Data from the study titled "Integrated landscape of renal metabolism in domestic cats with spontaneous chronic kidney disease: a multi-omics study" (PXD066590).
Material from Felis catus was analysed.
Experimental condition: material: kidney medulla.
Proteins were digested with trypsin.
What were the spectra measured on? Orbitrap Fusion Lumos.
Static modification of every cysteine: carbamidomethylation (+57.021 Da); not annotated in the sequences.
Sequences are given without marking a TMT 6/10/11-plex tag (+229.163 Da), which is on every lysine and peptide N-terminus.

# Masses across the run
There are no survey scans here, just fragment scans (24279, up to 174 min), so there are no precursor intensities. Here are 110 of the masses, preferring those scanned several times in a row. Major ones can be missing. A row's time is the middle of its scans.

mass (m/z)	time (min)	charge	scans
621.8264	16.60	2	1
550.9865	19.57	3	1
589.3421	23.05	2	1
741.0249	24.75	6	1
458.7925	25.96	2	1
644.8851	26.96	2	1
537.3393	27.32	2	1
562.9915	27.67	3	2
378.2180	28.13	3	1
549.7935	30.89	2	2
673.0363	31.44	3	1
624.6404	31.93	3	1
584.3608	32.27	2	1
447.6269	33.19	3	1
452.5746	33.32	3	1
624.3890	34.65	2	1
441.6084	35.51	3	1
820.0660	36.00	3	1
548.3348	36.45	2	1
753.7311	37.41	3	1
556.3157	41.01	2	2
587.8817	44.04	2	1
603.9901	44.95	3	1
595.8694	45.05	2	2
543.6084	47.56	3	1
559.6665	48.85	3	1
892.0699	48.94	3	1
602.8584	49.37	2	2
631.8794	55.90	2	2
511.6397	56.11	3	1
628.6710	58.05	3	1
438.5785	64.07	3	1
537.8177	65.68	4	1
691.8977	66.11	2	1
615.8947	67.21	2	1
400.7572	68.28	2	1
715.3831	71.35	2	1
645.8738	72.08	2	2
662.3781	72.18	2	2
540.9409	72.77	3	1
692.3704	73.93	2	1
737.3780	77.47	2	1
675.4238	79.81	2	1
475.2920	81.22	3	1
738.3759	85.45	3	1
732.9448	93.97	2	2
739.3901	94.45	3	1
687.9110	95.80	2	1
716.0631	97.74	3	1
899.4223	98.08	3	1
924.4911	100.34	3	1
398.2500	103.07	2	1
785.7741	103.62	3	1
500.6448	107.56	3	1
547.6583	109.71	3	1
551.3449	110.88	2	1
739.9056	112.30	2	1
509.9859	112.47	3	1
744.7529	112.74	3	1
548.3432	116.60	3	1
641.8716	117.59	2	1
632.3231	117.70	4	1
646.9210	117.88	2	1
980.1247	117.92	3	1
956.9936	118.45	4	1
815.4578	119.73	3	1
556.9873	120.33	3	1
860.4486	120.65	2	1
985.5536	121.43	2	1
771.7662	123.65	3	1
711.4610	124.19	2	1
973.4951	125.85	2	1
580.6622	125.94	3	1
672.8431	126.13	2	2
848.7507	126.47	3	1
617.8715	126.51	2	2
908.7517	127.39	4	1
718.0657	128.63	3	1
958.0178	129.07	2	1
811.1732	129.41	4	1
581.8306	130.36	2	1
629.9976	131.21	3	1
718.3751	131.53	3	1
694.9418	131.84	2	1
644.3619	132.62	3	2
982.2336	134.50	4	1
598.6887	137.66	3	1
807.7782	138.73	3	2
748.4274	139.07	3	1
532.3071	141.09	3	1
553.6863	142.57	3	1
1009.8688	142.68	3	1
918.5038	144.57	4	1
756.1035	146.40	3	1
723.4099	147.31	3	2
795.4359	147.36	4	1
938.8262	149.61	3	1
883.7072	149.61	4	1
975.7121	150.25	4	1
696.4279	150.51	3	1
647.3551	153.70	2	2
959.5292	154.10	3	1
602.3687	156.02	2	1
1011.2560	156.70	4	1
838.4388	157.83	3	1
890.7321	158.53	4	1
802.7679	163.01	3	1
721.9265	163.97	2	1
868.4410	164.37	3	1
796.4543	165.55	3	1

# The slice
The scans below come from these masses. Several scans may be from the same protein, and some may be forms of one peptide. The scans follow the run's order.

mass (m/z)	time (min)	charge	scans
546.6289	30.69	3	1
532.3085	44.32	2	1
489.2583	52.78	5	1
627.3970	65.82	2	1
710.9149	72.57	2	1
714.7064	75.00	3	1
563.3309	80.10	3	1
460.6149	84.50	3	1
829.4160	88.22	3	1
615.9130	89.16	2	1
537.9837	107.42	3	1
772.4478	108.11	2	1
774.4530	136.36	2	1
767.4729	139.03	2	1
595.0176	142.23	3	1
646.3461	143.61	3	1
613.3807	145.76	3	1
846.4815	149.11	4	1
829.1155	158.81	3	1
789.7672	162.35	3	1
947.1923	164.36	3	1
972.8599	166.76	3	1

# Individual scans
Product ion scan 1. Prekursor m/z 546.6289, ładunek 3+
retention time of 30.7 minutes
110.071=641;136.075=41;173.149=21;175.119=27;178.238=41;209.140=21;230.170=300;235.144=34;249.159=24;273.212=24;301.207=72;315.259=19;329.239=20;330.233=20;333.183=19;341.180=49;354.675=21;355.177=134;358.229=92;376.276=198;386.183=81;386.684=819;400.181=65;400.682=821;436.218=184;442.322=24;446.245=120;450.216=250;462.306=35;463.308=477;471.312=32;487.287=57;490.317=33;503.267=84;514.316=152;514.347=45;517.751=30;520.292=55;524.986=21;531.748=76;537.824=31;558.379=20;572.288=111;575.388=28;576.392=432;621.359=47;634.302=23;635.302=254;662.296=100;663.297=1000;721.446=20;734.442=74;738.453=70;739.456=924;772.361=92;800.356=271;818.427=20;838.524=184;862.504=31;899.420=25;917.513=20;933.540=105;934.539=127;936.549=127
Sequence: TDGCHVYLSK
Confidence: 0.99
From: Adenylyl cyclase-associated protein (CAP1, A0ABI8AJ08)
What each peak is: b4 = 663.297; y4 = 739.456; b5++ = 400.682; imm H = 110.071; y2 = 463.308; y3 = 576.392; intact tag = 230.170; b5 = 800.356; a4 = 635.302; b6++ = 450.216; y1 = 376.276; y5 = 838.524; b2 = 446.245; a5 = 772.361; b3 = 503.267; b7++ = 531.748; imm Y = 136.075; b6 = 899.420; y4-H2O = 721.446; y3-H2O = 558.379

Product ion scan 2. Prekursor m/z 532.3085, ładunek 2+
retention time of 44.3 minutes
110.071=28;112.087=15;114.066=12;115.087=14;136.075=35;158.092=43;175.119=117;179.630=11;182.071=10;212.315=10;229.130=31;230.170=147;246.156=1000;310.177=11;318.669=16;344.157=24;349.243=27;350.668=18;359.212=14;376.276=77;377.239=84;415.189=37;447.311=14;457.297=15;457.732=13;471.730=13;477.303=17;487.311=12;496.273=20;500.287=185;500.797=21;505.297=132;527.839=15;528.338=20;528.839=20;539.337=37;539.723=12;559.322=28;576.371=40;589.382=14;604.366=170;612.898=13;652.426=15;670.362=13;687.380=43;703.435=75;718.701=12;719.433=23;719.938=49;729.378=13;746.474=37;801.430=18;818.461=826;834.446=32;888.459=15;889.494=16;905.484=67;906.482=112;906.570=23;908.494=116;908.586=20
Sequence: FQVVDAR
Confidence: 0.98
From: Sulfurtransferase (A0ABI7XSB2)
What each peak is: y2 = 246.156; b5 = 818.461; b3 = 604.366; intact tag = 230.170; b2 = 505.297; y1 = 175.119; b1 = 377.239; b4 = 703.435; y6 = 687.380; y1-NH3 = 158.092; a3 = 576.371; y2-NH3 = 229.130; y5 = 559.322; a1 = 349.243; y3-NH3 = 344.157; b5-NH3 = 801.430; a2 = 477.303; b6 = 889.494; imm R-NH3 = 112.087

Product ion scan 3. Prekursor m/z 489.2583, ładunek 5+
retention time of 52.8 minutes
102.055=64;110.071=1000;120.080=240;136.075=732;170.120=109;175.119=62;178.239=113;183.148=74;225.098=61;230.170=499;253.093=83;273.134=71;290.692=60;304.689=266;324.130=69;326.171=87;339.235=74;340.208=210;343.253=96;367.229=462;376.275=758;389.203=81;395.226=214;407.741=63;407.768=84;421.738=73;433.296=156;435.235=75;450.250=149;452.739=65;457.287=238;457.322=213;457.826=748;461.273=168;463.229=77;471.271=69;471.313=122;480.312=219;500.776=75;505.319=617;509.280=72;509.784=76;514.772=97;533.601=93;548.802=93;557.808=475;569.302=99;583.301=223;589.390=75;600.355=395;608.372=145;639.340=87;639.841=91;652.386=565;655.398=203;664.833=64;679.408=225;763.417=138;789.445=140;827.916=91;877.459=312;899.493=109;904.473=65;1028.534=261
Sequence: HLQAYGEHYPLDHFEK
Confidence: 0.99
From: 2-oxoisovalerate dehydrogenase subunit alpha (TMEM91, A0ABI7XAC1)
What each peak is: imm H = 110.071; y1 = 376.275; imm Y = 136.075; y2 = 505.319; y3 = 652.386; intact tag = 230.170; y7++ = 557.808; b1 = 367.229; b3++ = 304.689; b7 = 1028.534; imm F = 120.080; b4 = 679.408; b8++ = 583.301; b2 = 480.312; y4++ = 395.226; b4++ = 340.208; b6++ = 450.250; b3 = 608.372; y4 = 789.445; b6 = 899.493; b7++ = 514.772; y7-H2O++ = 548.802; y8++ iso1 = 639.841; int(PLD) = 326.171; y8++ = 639.340; int(DH) = 253.093; b8+++ = 389.203; int(PLDH) = 463.229; y6++ iso1 = 509.784; a1 = 339.235; b5++ = 421.738; y6++ = 509.280; int(GEH) = 324.130; y5 = 904.473; y5++ = 452.739; imm E = 102.055; b9++ = 664.833; int(DH-CO) = 225.098

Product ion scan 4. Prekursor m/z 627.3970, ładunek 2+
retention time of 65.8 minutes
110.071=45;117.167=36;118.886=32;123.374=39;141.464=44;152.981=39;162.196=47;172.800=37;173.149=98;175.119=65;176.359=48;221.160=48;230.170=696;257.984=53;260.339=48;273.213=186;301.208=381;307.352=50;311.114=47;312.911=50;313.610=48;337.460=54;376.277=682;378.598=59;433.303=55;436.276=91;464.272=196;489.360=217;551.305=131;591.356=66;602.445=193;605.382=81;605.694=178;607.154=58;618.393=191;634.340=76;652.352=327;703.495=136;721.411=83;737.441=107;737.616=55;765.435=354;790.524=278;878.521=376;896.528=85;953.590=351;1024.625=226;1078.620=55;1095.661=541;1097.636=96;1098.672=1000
Sequence: AYSTLIK
Confidence: 0.99
From: Choline/carnitine acyltransferase domain-containing protein (CRAT, A0ABI7XV32)
What each peak is: intact tag = 230.170; y1 = 376.277; b1 = 301.208; b6 = 878.521; b5 = 765.435; y6 = 953.590; b4 = 652.352; y5 = 790.524; y2 = 489.360; b2 = 464.272; y3 = 602.445; parent-H2O++ = 618.393; a1 = 273.213; y4 = 703.495; b3 = 551.305; a5 = 737.441; a2 = 436.276; b4-H2O = 634.340

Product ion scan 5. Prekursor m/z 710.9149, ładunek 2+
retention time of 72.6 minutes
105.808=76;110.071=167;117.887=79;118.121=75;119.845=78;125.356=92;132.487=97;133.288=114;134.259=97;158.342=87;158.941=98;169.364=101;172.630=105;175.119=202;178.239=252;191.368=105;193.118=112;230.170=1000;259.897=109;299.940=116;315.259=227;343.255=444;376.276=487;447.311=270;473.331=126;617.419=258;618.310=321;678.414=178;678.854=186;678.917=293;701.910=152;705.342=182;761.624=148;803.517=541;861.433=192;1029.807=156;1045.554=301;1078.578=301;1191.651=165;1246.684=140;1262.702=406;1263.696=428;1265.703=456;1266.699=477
Sequence: ICDSVGLAK
Confidence: 0.99
From: Adaptor protein, phosphotyrosine interacting with PH domain and leucine zipper 1 (APPL1, A0ABI7ZPM7)
What each peak is: intact tag = 230.170; y6 = 803.517; y1 = 376.276; b1 = 343.255; b3 = 618.310; y8 = 1078.578; b8 = 1045.554; y2 = 447.311; y4 = 617.419; a1 = 315.259; b6 = 861.433; b4 = 705.342; parent-H2O++ = 701.910

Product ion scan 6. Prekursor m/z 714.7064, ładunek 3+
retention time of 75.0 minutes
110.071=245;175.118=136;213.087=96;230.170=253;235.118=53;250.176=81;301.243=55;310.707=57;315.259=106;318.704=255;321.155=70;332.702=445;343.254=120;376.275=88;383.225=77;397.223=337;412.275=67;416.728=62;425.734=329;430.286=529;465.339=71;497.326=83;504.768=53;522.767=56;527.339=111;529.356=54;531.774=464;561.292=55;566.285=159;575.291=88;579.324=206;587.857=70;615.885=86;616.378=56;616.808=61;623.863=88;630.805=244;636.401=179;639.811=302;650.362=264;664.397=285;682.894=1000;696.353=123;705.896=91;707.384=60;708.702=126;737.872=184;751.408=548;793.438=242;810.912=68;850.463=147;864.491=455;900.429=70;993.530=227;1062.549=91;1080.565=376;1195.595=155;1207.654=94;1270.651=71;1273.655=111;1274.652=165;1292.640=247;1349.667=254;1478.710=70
Sequence: LSPHEGPDSELTAGALYR
Confidence: 0.99
From: Dynactin subunit 1 (DCTN1, A0ABI7Y8T0)
What each peak is: y7 = 751.408; b2 = 430.286; b8++ = 531.774; y8 = 864.491; b4++ = 332.702; y10 = 1080.565; b5++ = 397.223; b6++ = 425.734; b10++ = 639.811; b4 = 664.397; y6 = 650.362; y13 = 1349.667; intact tag = 230.170; y12 = 1292.640; imm H = 110.071; b10-H2O++ = 630.805; b5 = 793.438; y9 = 993.530; y5 = 579.324; b12-H2O++ = 737.872; a4 = 636.401; b9-H2O++ = 566.285; y11 = 1195.595; b6 = 850.463; y1 = 175.118; parent-H2O+++ = 708.702; b11++ = 696.353; b1 = 343.254; b3 = 527.339; a1 = 315.259; int(PD) = 213.087; b8 = 1062.549; b9++ = 575.291; y14 = 1478.710; y17++ = 900.429; y2-NH3 = 321.155; b14++ = 810.912; b2-H2O = 412.275; b6-H2O++ = 416.728; b8-H2O++ = 522.767; int(PH) = 235.118

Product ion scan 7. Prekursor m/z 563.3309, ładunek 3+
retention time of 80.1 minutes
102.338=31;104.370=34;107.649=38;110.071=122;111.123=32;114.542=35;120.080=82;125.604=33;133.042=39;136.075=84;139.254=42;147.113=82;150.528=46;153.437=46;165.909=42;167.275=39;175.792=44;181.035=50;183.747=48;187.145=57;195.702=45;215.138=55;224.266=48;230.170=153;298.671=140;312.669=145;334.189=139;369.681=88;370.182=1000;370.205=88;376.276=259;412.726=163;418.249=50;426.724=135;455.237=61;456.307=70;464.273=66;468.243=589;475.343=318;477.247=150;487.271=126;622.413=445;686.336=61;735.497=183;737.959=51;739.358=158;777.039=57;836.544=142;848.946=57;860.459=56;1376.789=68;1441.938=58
Sequence: QEHDITLFVK
Confidence: 0.99
From: Chloride intracellular channel protein (CLIC6, A0ABI7XXY1)
What each peak is: b4++ = 370.182; b6-H2O++ = 468.243; y3 = 622.413; y2 = 475.343; y1 = 376.276; y4 = 735.497; b4 = 739.358; intact tag = 230.170; b6++ = 477.247; b3++ = 312.669; y5 = 836.544; b5++ = 426.724; b2 = 487.271; imm H = 110.071; imm F = 120.080; int(IT-CO) = 187.145; int(IT) = 215.138

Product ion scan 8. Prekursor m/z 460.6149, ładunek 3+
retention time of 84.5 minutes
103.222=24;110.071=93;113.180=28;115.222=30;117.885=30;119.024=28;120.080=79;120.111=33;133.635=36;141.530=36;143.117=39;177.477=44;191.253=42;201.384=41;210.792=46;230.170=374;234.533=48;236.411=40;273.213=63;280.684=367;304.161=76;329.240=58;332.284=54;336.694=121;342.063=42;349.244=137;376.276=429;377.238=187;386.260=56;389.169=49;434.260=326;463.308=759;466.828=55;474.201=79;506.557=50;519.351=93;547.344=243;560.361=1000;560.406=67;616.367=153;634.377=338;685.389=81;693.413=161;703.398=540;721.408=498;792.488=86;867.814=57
Sequence: FGISSVPSK
Confidence: 0.99
From: SAP domain-containing protein (SARNP, A0ABI7ZEJ0)
What each peak is: y3 = 560.361; y2 = 463.308; b5-H2O = 703.398; b5 = 721.408; y1 = 376.276; intact tag = 230.170; y3++ = 280.684; b4 = 634.377; b2 = 434.260; b3 = 547.344; b1 = 377.238; a5 = 693.413; b4-H2O = 616.367; a1 = 349.244; a3 = 519.351; imm F = 120.080

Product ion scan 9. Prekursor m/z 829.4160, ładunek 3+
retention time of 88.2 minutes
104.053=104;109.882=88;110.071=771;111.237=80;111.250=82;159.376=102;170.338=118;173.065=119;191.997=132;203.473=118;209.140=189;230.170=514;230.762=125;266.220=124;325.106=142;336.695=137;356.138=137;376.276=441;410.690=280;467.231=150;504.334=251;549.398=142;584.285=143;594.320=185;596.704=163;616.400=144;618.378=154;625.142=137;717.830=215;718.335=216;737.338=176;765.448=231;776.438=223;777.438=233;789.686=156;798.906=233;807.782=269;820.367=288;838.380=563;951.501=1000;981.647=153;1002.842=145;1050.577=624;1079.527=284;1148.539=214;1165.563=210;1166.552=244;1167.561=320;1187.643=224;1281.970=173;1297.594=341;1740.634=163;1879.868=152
Sequence: DSSMSTIQSMHVGEFNQK with an M+2 precursor
Confidence: 0.99
From: Solute carrier family 12 member 1 (SLC12A1, A0ABI7XXG8)
What each peak is: y6 = 951.501; imm H = 110.071; y7 = 1050.577; b6 = 838.380; intact tag = 230.170; y1 = 376.276; b10 = 1297.594; b9 iso1 = 1167.561; b6-H2O = 820.367; b8 = 1079.527; y2 = 504.334; b9 = 1166.552; y4 = 765.448; y8 = 1187.643; b11++ iso1 = 718.335; b11++ = 717.830; b9-H2O = 1148.539; y8++ = 594.320; b5 = 737.338; y3 = 618.378; int(SMH) = 356.138; imm M = 104.053

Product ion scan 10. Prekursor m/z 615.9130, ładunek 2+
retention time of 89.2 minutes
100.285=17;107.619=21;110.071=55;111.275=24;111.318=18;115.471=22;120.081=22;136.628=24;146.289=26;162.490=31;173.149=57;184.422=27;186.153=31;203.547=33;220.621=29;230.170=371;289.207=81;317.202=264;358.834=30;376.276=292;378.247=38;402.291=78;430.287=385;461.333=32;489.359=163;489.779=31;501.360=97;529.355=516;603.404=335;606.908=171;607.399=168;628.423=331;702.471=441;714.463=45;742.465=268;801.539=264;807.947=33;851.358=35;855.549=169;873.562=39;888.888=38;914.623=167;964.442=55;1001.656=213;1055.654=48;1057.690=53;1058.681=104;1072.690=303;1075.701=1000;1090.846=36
Sequence: SLVVNLK
Confidence: 0.98
From: Alpha-methylacyl-CoA racemase (SLC45A2, A0ABI7Y157)
What each peak is: b3 = 529.355; y4 = 702.471; b2 = 430.287; intact tag = 230.170; y3 = 603.404; b4 = 628.423; y1 = 376.276; b5 = 742.465; y5 = 801.539; b1 = 317.202; parent-H2O++ = 606.908; b6 = 855.549; parent-NH3++ = 607.399; y6 = 914.623; y2 = 489.359; a3 = 501.360; a1 = 289.207; a2 = 402.291

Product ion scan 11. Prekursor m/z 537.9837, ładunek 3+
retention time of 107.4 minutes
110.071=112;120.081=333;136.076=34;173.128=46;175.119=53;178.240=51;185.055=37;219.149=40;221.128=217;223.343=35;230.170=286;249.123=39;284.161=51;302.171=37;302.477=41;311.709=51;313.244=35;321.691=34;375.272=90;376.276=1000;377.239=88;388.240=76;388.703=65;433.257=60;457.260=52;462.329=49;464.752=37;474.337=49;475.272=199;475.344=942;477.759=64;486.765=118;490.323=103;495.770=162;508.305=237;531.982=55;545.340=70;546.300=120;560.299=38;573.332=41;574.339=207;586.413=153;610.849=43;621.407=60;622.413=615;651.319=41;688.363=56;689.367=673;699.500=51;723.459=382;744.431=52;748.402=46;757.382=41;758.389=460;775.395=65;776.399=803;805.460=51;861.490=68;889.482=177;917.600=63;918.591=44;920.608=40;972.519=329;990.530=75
Sequence: SASVDSLTFVK
Confidence: 0.99
From: Choline/carnitine acyltransferase domain-containing protein (CRAT, A0ABI7XV32)
What each peak is: y1 = 376.276; y2 = 475.344; b6 = 776.399; b5 = 689.367; y3 = 622.413; b6-H2O = 758.389; y4 = 723.459; imm F = 120.081; b8-H2O = 972.519; intact tag = 230.170; int(TF-CO) = 221.128; b4 = 574.339; b3 = 475.272; b7 = 889.482; b2 = 388.240; b8 = 990.530; a7 = 861.490; parent-H2O+++ = 531.982; b3-H2O = 457.260; y3++ = 311.709; int(SLT-H2O) = 284.161; a6 = 748.402; int(TF) = 249.123; int(SLT) = 302.171

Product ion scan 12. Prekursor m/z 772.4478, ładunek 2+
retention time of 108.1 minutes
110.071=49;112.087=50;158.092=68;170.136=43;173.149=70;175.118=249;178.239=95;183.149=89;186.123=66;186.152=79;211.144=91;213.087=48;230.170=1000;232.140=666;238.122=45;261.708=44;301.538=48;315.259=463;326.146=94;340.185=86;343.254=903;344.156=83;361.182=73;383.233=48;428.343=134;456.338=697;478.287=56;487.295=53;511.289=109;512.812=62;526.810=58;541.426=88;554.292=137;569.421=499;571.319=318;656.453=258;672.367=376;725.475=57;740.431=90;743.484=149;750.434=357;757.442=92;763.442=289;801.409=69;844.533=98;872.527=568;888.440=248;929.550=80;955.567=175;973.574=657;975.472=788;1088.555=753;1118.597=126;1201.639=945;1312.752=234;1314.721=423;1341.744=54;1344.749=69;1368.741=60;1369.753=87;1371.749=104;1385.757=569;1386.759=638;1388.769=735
Sequence: LLLSSETPIEGR
Confidence: 0.99
From: Adipocyte plasma membrane-associated protein (APMAP, A0ABI7VY13)
What each peak is: intact tag = 230.170; y11 = 1201.639; b1 = 343.254; y9 = 975.472; y10 = 1088.555; b2 = 456.338; y2 = 232.140; b7 = 973.574; b6 = 872.527; b3 = 569.421; a1 = 315.259; y6 = 672.367; y5 = 571.319; parent-H2O++ = 763.442; b4 = 656.453; y1 = 175.118; y8 = 888.440; b10 = 1312.752; b7-H2O = 955.567; b5 = 743.484; y5-NH3 = 554.292; a2 = 428.343; a6 = 844.533; int(PI) = 211.144; int(PI-CO) = 183.149; a3 = 541.426; int(PIE) = 340.185; y3-NH3 = 344.156; y3 = 361.182; y7 = 801.409; y1-NH3 = 158.092; b5-H2O = 725.475; imm R-NH3 = 112.087

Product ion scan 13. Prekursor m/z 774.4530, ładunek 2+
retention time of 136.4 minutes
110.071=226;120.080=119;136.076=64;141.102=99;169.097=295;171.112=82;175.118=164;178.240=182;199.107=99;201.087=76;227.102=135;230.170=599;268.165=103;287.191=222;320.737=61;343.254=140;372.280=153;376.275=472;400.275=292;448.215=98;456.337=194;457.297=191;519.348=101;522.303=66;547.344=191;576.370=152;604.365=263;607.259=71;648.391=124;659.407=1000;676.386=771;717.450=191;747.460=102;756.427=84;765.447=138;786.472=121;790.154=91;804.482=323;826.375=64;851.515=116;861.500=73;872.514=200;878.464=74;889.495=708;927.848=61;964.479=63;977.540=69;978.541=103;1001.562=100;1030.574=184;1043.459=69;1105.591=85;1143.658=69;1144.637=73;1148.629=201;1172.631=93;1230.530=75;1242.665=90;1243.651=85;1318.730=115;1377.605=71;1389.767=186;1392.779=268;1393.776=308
Sequence: GLFEVNPWK
Confidence: 0.99
From: Adipocyte plasma membrane-associated protein (APMAP, A0ABI7VY13)
What each peak is: y3 = 659.407; b4 = 676.386; b6 = 889.495; intact tag = 230.170; y1 = 376.275; b2 = 400.275; b1 = 287.191; y7 = 1148.629; y5 = 872.514; b3 = 547.344; a2 = 372.280; parent-H2O++ = 765.447; a4 = 648.391; imm F = 120.080; a3 = 519.348; y6 = 1001.562; b8 = 1172.631; y4-NH3 = 756.427; a6 = 861.500; a8 = 1144.637

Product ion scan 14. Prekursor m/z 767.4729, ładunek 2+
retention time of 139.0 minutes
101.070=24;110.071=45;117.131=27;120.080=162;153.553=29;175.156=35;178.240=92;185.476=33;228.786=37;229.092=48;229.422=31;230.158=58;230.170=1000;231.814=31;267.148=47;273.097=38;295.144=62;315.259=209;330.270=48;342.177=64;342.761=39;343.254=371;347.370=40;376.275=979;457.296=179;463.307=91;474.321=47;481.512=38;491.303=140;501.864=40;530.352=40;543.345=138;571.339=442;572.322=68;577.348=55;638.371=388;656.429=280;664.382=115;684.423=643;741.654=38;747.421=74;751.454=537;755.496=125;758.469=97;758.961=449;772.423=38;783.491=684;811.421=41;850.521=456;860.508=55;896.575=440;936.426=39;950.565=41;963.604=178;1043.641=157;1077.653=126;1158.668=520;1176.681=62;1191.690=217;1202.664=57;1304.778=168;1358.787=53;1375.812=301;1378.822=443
Sequence: LNNLVLFDK
Confidence: 0.99
From: 40S ribosomal protein S25 (HMGN2, A0ABI7Y4A6)
What each peak is: intact tag = 230.170; y1 = 376.275; b5 = 783.491; b4 = 684.423; y4 = 751.454; b8 = 1158.668; y5 = 850.521; parent-NH3++ = 758.961; b3 = 571.339; b6 = 896.575; y3 = 638.371; b1 = 343.254; a4 = 656.429; y8 = 1191.690; a1 = 315.259; b2 = 457.296; y6 = 963.604; imm F = 120.080; b7 = 1043.641; y2 = 491.303; a3 = 543.345; y7 = 1077.653; a5 = 755.496; parent-H2O++ = 758.469; int(NNL) = 342.177; int(NN) = 229.092

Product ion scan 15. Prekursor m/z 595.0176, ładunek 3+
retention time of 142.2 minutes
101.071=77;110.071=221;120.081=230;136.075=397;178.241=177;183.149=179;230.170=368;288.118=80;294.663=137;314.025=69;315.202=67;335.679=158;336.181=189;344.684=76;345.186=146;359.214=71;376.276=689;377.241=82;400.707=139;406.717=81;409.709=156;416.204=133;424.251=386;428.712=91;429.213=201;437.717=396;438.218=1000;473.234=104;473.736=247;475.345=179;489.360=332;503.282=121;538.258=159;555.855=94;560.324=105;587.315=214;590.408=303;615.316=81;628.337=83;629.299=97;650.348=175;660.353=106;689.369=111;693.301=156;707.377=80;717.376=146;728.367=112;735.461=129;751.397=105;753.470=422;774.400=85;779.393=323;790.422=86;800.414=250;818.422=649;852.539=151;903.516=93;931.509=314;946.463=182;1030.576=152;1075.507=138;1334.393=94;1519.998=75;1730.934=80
Sequence: EGPFGTLVYTIK
Confidence: 0.99
From: Metalloproteinase inhibitor 3 (SPIC, A0ABI7ZGD3)
What each peak is: y1 = 376.276; b6 = 818.422; y4 = 753.470; imm Y = 136.075; intact tag = 230.170; y2 = 489.360; b7 = 931.509; y3 = 590.408; b6-H2O = 800.414; imm F = 120.081; b8 = 1030.576; y5 = 852.539; b5 = 717.376; y4-H2O = 735.461; b4 = 660.353; a7 = 903.516; y4++ = 377.241; b1 = 359.214

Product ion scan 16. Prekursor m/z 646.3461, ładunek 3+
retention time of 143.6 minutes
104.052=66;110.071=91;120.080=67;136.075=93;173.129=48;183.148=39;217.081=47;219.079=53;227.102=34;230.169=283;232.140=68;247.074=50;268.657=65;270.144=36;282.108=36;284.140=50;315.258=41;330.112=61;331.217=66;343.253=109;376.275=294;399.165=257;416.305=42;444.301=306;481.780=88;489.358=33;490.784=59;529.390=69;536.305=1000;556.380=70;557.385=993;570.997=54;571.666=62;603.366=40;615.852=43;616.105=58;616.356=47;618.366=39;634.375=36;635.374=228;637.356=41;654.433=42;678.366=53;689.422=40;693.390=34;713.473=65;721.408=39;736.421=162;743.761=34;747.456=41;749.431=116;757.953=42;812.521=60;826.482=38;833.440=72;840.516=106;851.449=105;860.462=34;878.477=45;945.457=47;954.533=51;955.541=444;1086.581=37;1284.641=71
Sequence: TILPWDMDTVCK
Confidence: 0.99
From: 3-methyl-2-oxobutanoate dehydrogenase (2-methylpropanoyl-transferring) (BCKDHB, A0ABI7XGS7)
What each peak is: y2 = 536.305; b3 = 557.385; b6 = 955.541; b2 = 444.301; y1 = 376.275; intact tag = 230.169; int(PWD) = 399.165; y3 = 635.374; y4 = 736.421; b5 = 840.516; y5 = 851.449; y5-H2O = 833.440; b9-H2O = 1284.641; a3 = 529.390; b1 = 331.217; imm M = 104.052; y2++ = 268.657; a5 = 812.521; int(DM-CO) = 219.079; int(PW) = 284.140; int(DM) = 247.074; int(DT) = 217.081; b4 = 654.433; a2 = 416.305; b7 = 1086.581

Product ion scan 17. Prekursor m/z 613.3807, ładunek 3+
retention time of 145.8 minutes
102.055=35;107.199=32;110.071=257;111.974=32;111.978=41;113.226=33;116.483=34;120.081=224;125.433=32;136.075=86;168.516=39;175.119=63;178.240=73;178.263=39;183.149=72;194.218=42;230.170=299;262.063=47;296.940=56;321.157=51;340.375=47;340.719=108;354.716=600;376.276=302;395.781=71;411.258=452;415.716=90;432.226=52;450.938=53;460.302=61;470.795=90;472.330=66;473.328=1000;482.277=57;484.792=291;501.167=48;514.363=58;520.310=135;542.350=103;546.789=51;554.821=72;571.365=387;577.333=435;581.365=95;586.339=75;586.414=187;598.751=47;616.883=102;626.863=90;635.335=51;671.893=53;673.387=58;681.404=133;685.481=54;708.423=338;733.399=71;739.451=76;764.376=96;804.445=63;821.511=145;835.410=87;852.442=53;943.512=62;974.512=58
Sequence: LLDHLFANVIPK
Confidence: 0.99
From: Dimethylglycine dehydrogenase (DMGDH, A0ABI7YBQ1)
What each peak is: y2 = 473.328; b4++ = 354.716; b5++ = 411.258; b8++ = 577.333; b3 = 571.365; b4 = 708.423; y1 = 376.276; intact tag = 230.170; b6++ = 484.792; imm H = 110.071; imm F = 120.081; y3 = 586.414; b5 = 821.511; b7++ = 520.310; b9++ = 626.863; y4 = 685.481; int(FANV) = 432.226

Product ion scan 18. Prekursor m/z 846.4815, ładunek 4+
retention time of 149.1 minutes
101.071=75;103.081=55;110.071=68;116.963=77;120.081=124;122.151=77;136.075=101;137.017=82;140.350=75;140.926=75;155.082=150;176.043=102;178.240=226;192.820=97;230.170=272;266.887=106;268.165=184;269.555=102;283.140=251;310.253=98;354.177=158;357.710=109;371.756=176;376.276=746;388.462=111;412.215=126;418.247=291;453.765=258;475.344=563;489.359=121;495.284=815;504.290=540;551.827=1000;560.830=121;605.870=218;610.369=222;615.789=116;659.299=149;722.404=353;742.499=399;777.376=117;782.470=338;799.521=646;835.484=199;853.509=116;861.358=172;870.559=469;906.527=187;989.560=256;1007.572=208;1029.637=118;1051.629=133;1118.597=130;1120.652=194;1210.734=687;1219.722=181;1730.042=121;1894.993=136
Sequence: GPPPSGIATLVSGIAGGGTPGQAPGSVAGPGLVK
Confidence: 0.90
From: Dynactin subunit 1 (DCTN1, A0ABI7Y8T0)
What each peak is: y1 = 376.276; y11 = 1210.734; y6 = 799.521; y2 = 475.344; y7 = 870.559; y5 = 742.499; b6 = 722.404; intact tag = 230.170; b9-H2O = 989.560; int(PGQ) = 283.140; y11++ = 605.870; b9 = 1007.572; b7 = 835.484; b10 = 1120.652; b8 = 906.527; int(PGL) = 268.165; b11 = 1219.722; y5++ = 371.756; int(PGQA) = 354.177; int(PG) = 155.082; int(PGSVA) = 412.215; imm Q = 101.071

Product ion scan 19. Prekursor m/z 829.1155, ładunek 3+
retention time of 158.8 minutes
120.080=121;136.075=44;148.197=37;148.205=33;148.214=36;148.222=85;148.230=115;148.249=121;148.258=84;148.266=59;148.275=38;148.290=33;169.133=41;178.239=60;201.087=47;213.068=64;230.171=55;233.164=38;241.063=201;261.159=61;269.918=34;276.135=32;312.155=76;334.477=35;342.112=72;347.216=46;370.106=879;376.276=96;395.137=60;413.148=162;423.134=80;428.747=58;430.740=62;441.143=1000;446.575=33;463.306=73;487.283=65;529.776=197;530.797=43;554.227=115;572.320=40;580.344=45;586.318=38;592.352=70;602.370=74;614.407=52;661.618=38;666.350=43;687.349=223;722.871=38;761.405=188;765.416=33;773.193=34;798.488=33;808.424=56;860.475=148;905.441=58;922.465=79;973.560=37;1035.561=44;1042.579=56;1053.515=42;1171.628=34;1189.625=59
Sequence: MIGTEVISEFLINSEESK with an M+1 precursor
Confidence: 0.99
From: Trafficking protein particle complex 8 (TRAPPC8, A0ABI7XRT9)
What each peak is: b5 = 761.405; b6 = 860.475; imm F = 120.080; y1 = 376.276; y6 = 922.465; y2 = 463.306; y3 = 592.352; b9 = 1189.625; y6-NH3 = 905.441; b8-H2O = 1042.579; y5 = 808.424; intact tag = 230.171; y7 = 1035.561; b7 = 973.560; b9-H2O = 1171.628

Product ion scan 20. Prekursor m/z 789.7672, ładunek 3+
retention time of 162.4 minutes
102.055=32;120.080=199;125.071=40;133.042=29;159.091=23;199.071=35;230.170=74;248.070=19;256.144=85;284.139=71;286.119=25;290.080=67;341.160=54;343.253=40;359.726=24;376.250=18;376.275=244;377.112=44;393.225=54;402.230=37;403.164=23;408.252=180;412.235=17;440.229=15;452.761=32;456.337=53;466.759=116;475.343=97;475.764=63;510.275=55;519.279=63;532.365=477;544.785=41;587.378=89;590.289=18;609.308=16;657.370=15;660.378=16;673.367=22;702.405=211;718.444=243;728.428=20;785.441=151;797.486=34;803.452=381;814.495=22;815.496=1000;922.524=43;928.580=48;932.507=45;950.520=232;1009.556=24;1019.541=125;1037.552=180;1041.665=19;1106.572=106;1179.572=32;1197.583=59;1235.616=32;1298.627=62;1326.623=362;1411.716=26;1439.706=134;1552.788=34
Sequence: LLMDTFSCELLPWGVK
Confidence: 0.99
From: 11-beta-hydroxysteroid dehydrogenase type 2 (HSD11B2, A0ABI7W842)
What each peak is: y5 = 815.496; y3 = 532.365; b5 = 803.452; b9 = 1326.623; y1 = 376.275; y4 = 718.444; b6 = 950.520; b4 = 702.405; imm F = 120.080; y5++ = 408.252; b7 = 1037.552; b5-H2O = 785.441; b10 = 1439.706; b7-H2O = 1019.541; y2 = 475.343; b3 = 587.378; int(PW-CO) = 256.144; intact tag = 230.170; int(PW) = 284.139; int(CE) = 290.080; a9 = 1298.627; b8 = 1197.583; int(PWG) = 341.160; b2 = 456.337; y6 = 928.580; b6-H2O = 932.507; int(SCE) = 377.112; a6 = 922.524; b1 = 343.253; b11 = 1552.788; b8-H2O = 1179.572; imm E = 102.055; imm C(cam) = 133.042; a10 = 1411.716; a7 = 1009.556; y4++ = 359.726; imm W = 159.091; int(CEL) = 403.164; int(SC) = 248.070; y7 = 1041.665; int(PWGV) = 440.229

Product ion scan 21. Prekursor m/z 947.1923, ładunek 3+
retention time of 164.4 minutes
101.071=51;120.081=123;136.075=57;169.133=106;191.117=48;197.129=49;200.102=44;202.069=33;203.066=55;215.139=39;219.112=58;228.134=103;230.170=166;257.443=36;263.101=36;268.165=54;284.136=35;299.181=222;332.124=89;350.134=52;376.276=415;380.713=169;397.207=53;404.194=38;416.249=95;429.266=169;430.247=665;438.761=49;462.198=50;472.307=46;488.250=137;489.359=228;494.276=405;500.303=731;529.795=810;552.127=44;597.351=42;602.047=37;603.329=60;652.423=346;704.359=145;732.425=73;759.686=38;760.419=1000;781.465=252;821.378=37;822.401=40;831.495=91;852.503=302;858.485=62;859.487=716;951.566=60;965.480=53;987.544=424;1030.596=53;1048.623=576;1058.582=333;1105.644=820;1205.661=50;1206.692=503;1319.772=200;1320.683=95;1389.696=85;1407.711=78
Sequence: AGAAPYVQAFDSLLTGPVAEYLK
Confidence: 0.99
From: Adenylyl cyclase-associated protein (CAP1, A0ABI8AJ08)
What each peak is: b6 = 760.419; y8 = 1105.644; b4 = 500.303; b7 = 859.487; y7 = 1048.623; y9 = 1206.692; b8 = 987.544; y1 = 376.276; y3 = 652.423; b9 = 1058.582; y5 = 852.503; y4 = 781.465; y2 = 489.359; y10 = 1319.772; b3 = 429.266; intact tag = 230.170; int(PYVQ) = 488.250; imm F = 120.081; int(PV-CO) = 169.133; int(VQ) = 228.134; b11 = 1320.683; a7 = 831.495; int(FDS-H2O) = 332.124; b12-H2O = 1389.696; b12 = 1407.711; a6 = 732.425; y6 = 951.566; int(AF) = 219.112; imm Y = 136.075; int(DS) = 203.066; int(PVA) = 268.165; int(PVAE) = 397.207; int(FDS) = 350.134; imm Q = 101.071; int(QAFD) = 462.198; b10 = 1205.661; int(PV) = 197.129; int(AF-CO) = 191.117; a4 = 472.307; int(QA) = 200.102; b5 = 597.351; int(LT) = 215.139; int(FD) = 263.101

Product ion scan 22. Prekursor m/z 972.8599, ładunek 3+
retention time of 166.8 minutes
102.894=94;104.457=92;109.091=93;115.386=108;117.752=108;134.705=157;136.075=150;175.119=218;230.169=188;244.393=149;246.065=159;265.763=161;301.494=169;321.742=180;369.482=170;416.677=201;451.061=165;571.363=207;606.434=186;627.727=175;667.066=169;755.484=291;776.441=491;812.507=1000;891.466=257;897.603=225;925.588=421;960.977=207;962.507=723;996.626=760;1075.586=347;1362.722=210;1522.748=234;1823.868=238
Sequence: VLELAGLAPGPFCGMVLADFGAQVVR
Confidence: 0.99
From: Alpha-methylacyl-CoA racemase (SLC45A2, A0ABI7Y157)
What each peak is: b6 = 812.507; b8 = 996.626; y9 = 962.507; y7 = 776.441; b7 = 925.588; y10 = 1075.586; b5 = 755.484; y8 = 891.466; y14 = 1522.748; y1 = 175.119; y13 = 1362.722; b3 = 571.363; y18++ = 960.977; intact tag = 230.169

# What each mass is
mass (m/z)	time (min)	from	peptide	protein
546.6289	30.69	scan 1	TDGCHVYLSK	CAP1
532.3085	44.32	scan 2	FQVVDAR	Sulfurtransferase (A0ABI7XSB2)
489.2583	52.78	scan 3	HLQAYGEHYPLDHFEK	TMEM91
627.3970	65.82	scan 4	AYSTLIK	CRAT
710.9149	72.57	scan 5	ICDSVGLAK	APPL1
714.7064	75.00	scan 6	LSPHEGPDSELTAGALYR	DCTN1
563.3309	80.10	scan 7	QEHDITLFVK	CLIC6
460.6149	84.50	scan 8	FGISSVPSK	SARNP
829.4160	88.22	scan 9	DSSMSTIQSMHVGEFNQK with an M+2 precursor	SLC12A1
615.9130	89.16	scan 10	SLVVNLK	SLC45A2
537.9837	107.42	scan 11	SASVDSLTFVK	CRAT
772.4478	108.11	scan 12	LLLSSETPIEGR	APMAP
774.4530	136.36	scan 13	GLFEVNPWK	APMAP
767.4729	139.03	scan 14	LNNLVLFDK	HMGN2
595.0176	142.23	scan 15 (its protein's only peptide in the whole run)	EGPFGTLVYTIK	SPIC (rests on one peptide)
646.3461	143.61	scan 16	TILPWDMDTVCK	BCKDHB
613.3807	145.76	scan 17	LLDHLFANVIPK	DMGDH
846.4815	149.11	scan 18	GPPPSGIATLVSGIAGGGTPGQAPGSVAGPGLVK	DCTN1
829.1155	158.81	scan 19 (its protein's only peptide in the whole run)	MIGTEVISEFLINSEESK with an M+1 precursor	TRAPPC8 (rests on one peptide)
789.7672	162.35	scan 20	LLMDTFSCELLPWGVK	HSD11B2
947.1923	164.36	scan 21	AGAAPYVQAFDSLLTGPVAEYLK	CAP1
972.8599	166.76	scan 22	VLELAGLAPGPFCGMVLADFGAQVVR	SLC45A2

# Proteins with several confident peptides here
- Scans 1 and 21: 2 peptides of Adenylyl cyclase-associated protein (CAP1, A0ABI8AJ08). These scans cover residues 42-64 and 417-426 of its 479 residues.
- Scans 4 and 11: 2 peptides of Choline/carnitine acyltransferase domain-containing protein (CRAT, A0ABI7XV32). These scans cover residues 262-268 and 470-480 of its 626 residues.
- Scans 6 and 18: 2 peptides of Dynactin subunit 1 (DCTN1, A0ABI7Y8T0). These scans cover residues 1013-1046 and 1092-1109 of its 1237 residues.
- Scans 10 and 22: 2 peptides of Alpha-methylacyl-CoA racemase (SLC45A2, A0ABI7Y157). These scans cover residues 8-33 and 52-58 of its 362 residues.
- Scans 12 and 13: 2 peptides of Adipocyte plasma membrane-associated protein (APMAP, A0ABI7VY13). These scans cover residues 242-250 and 255-266 of its 487 residues.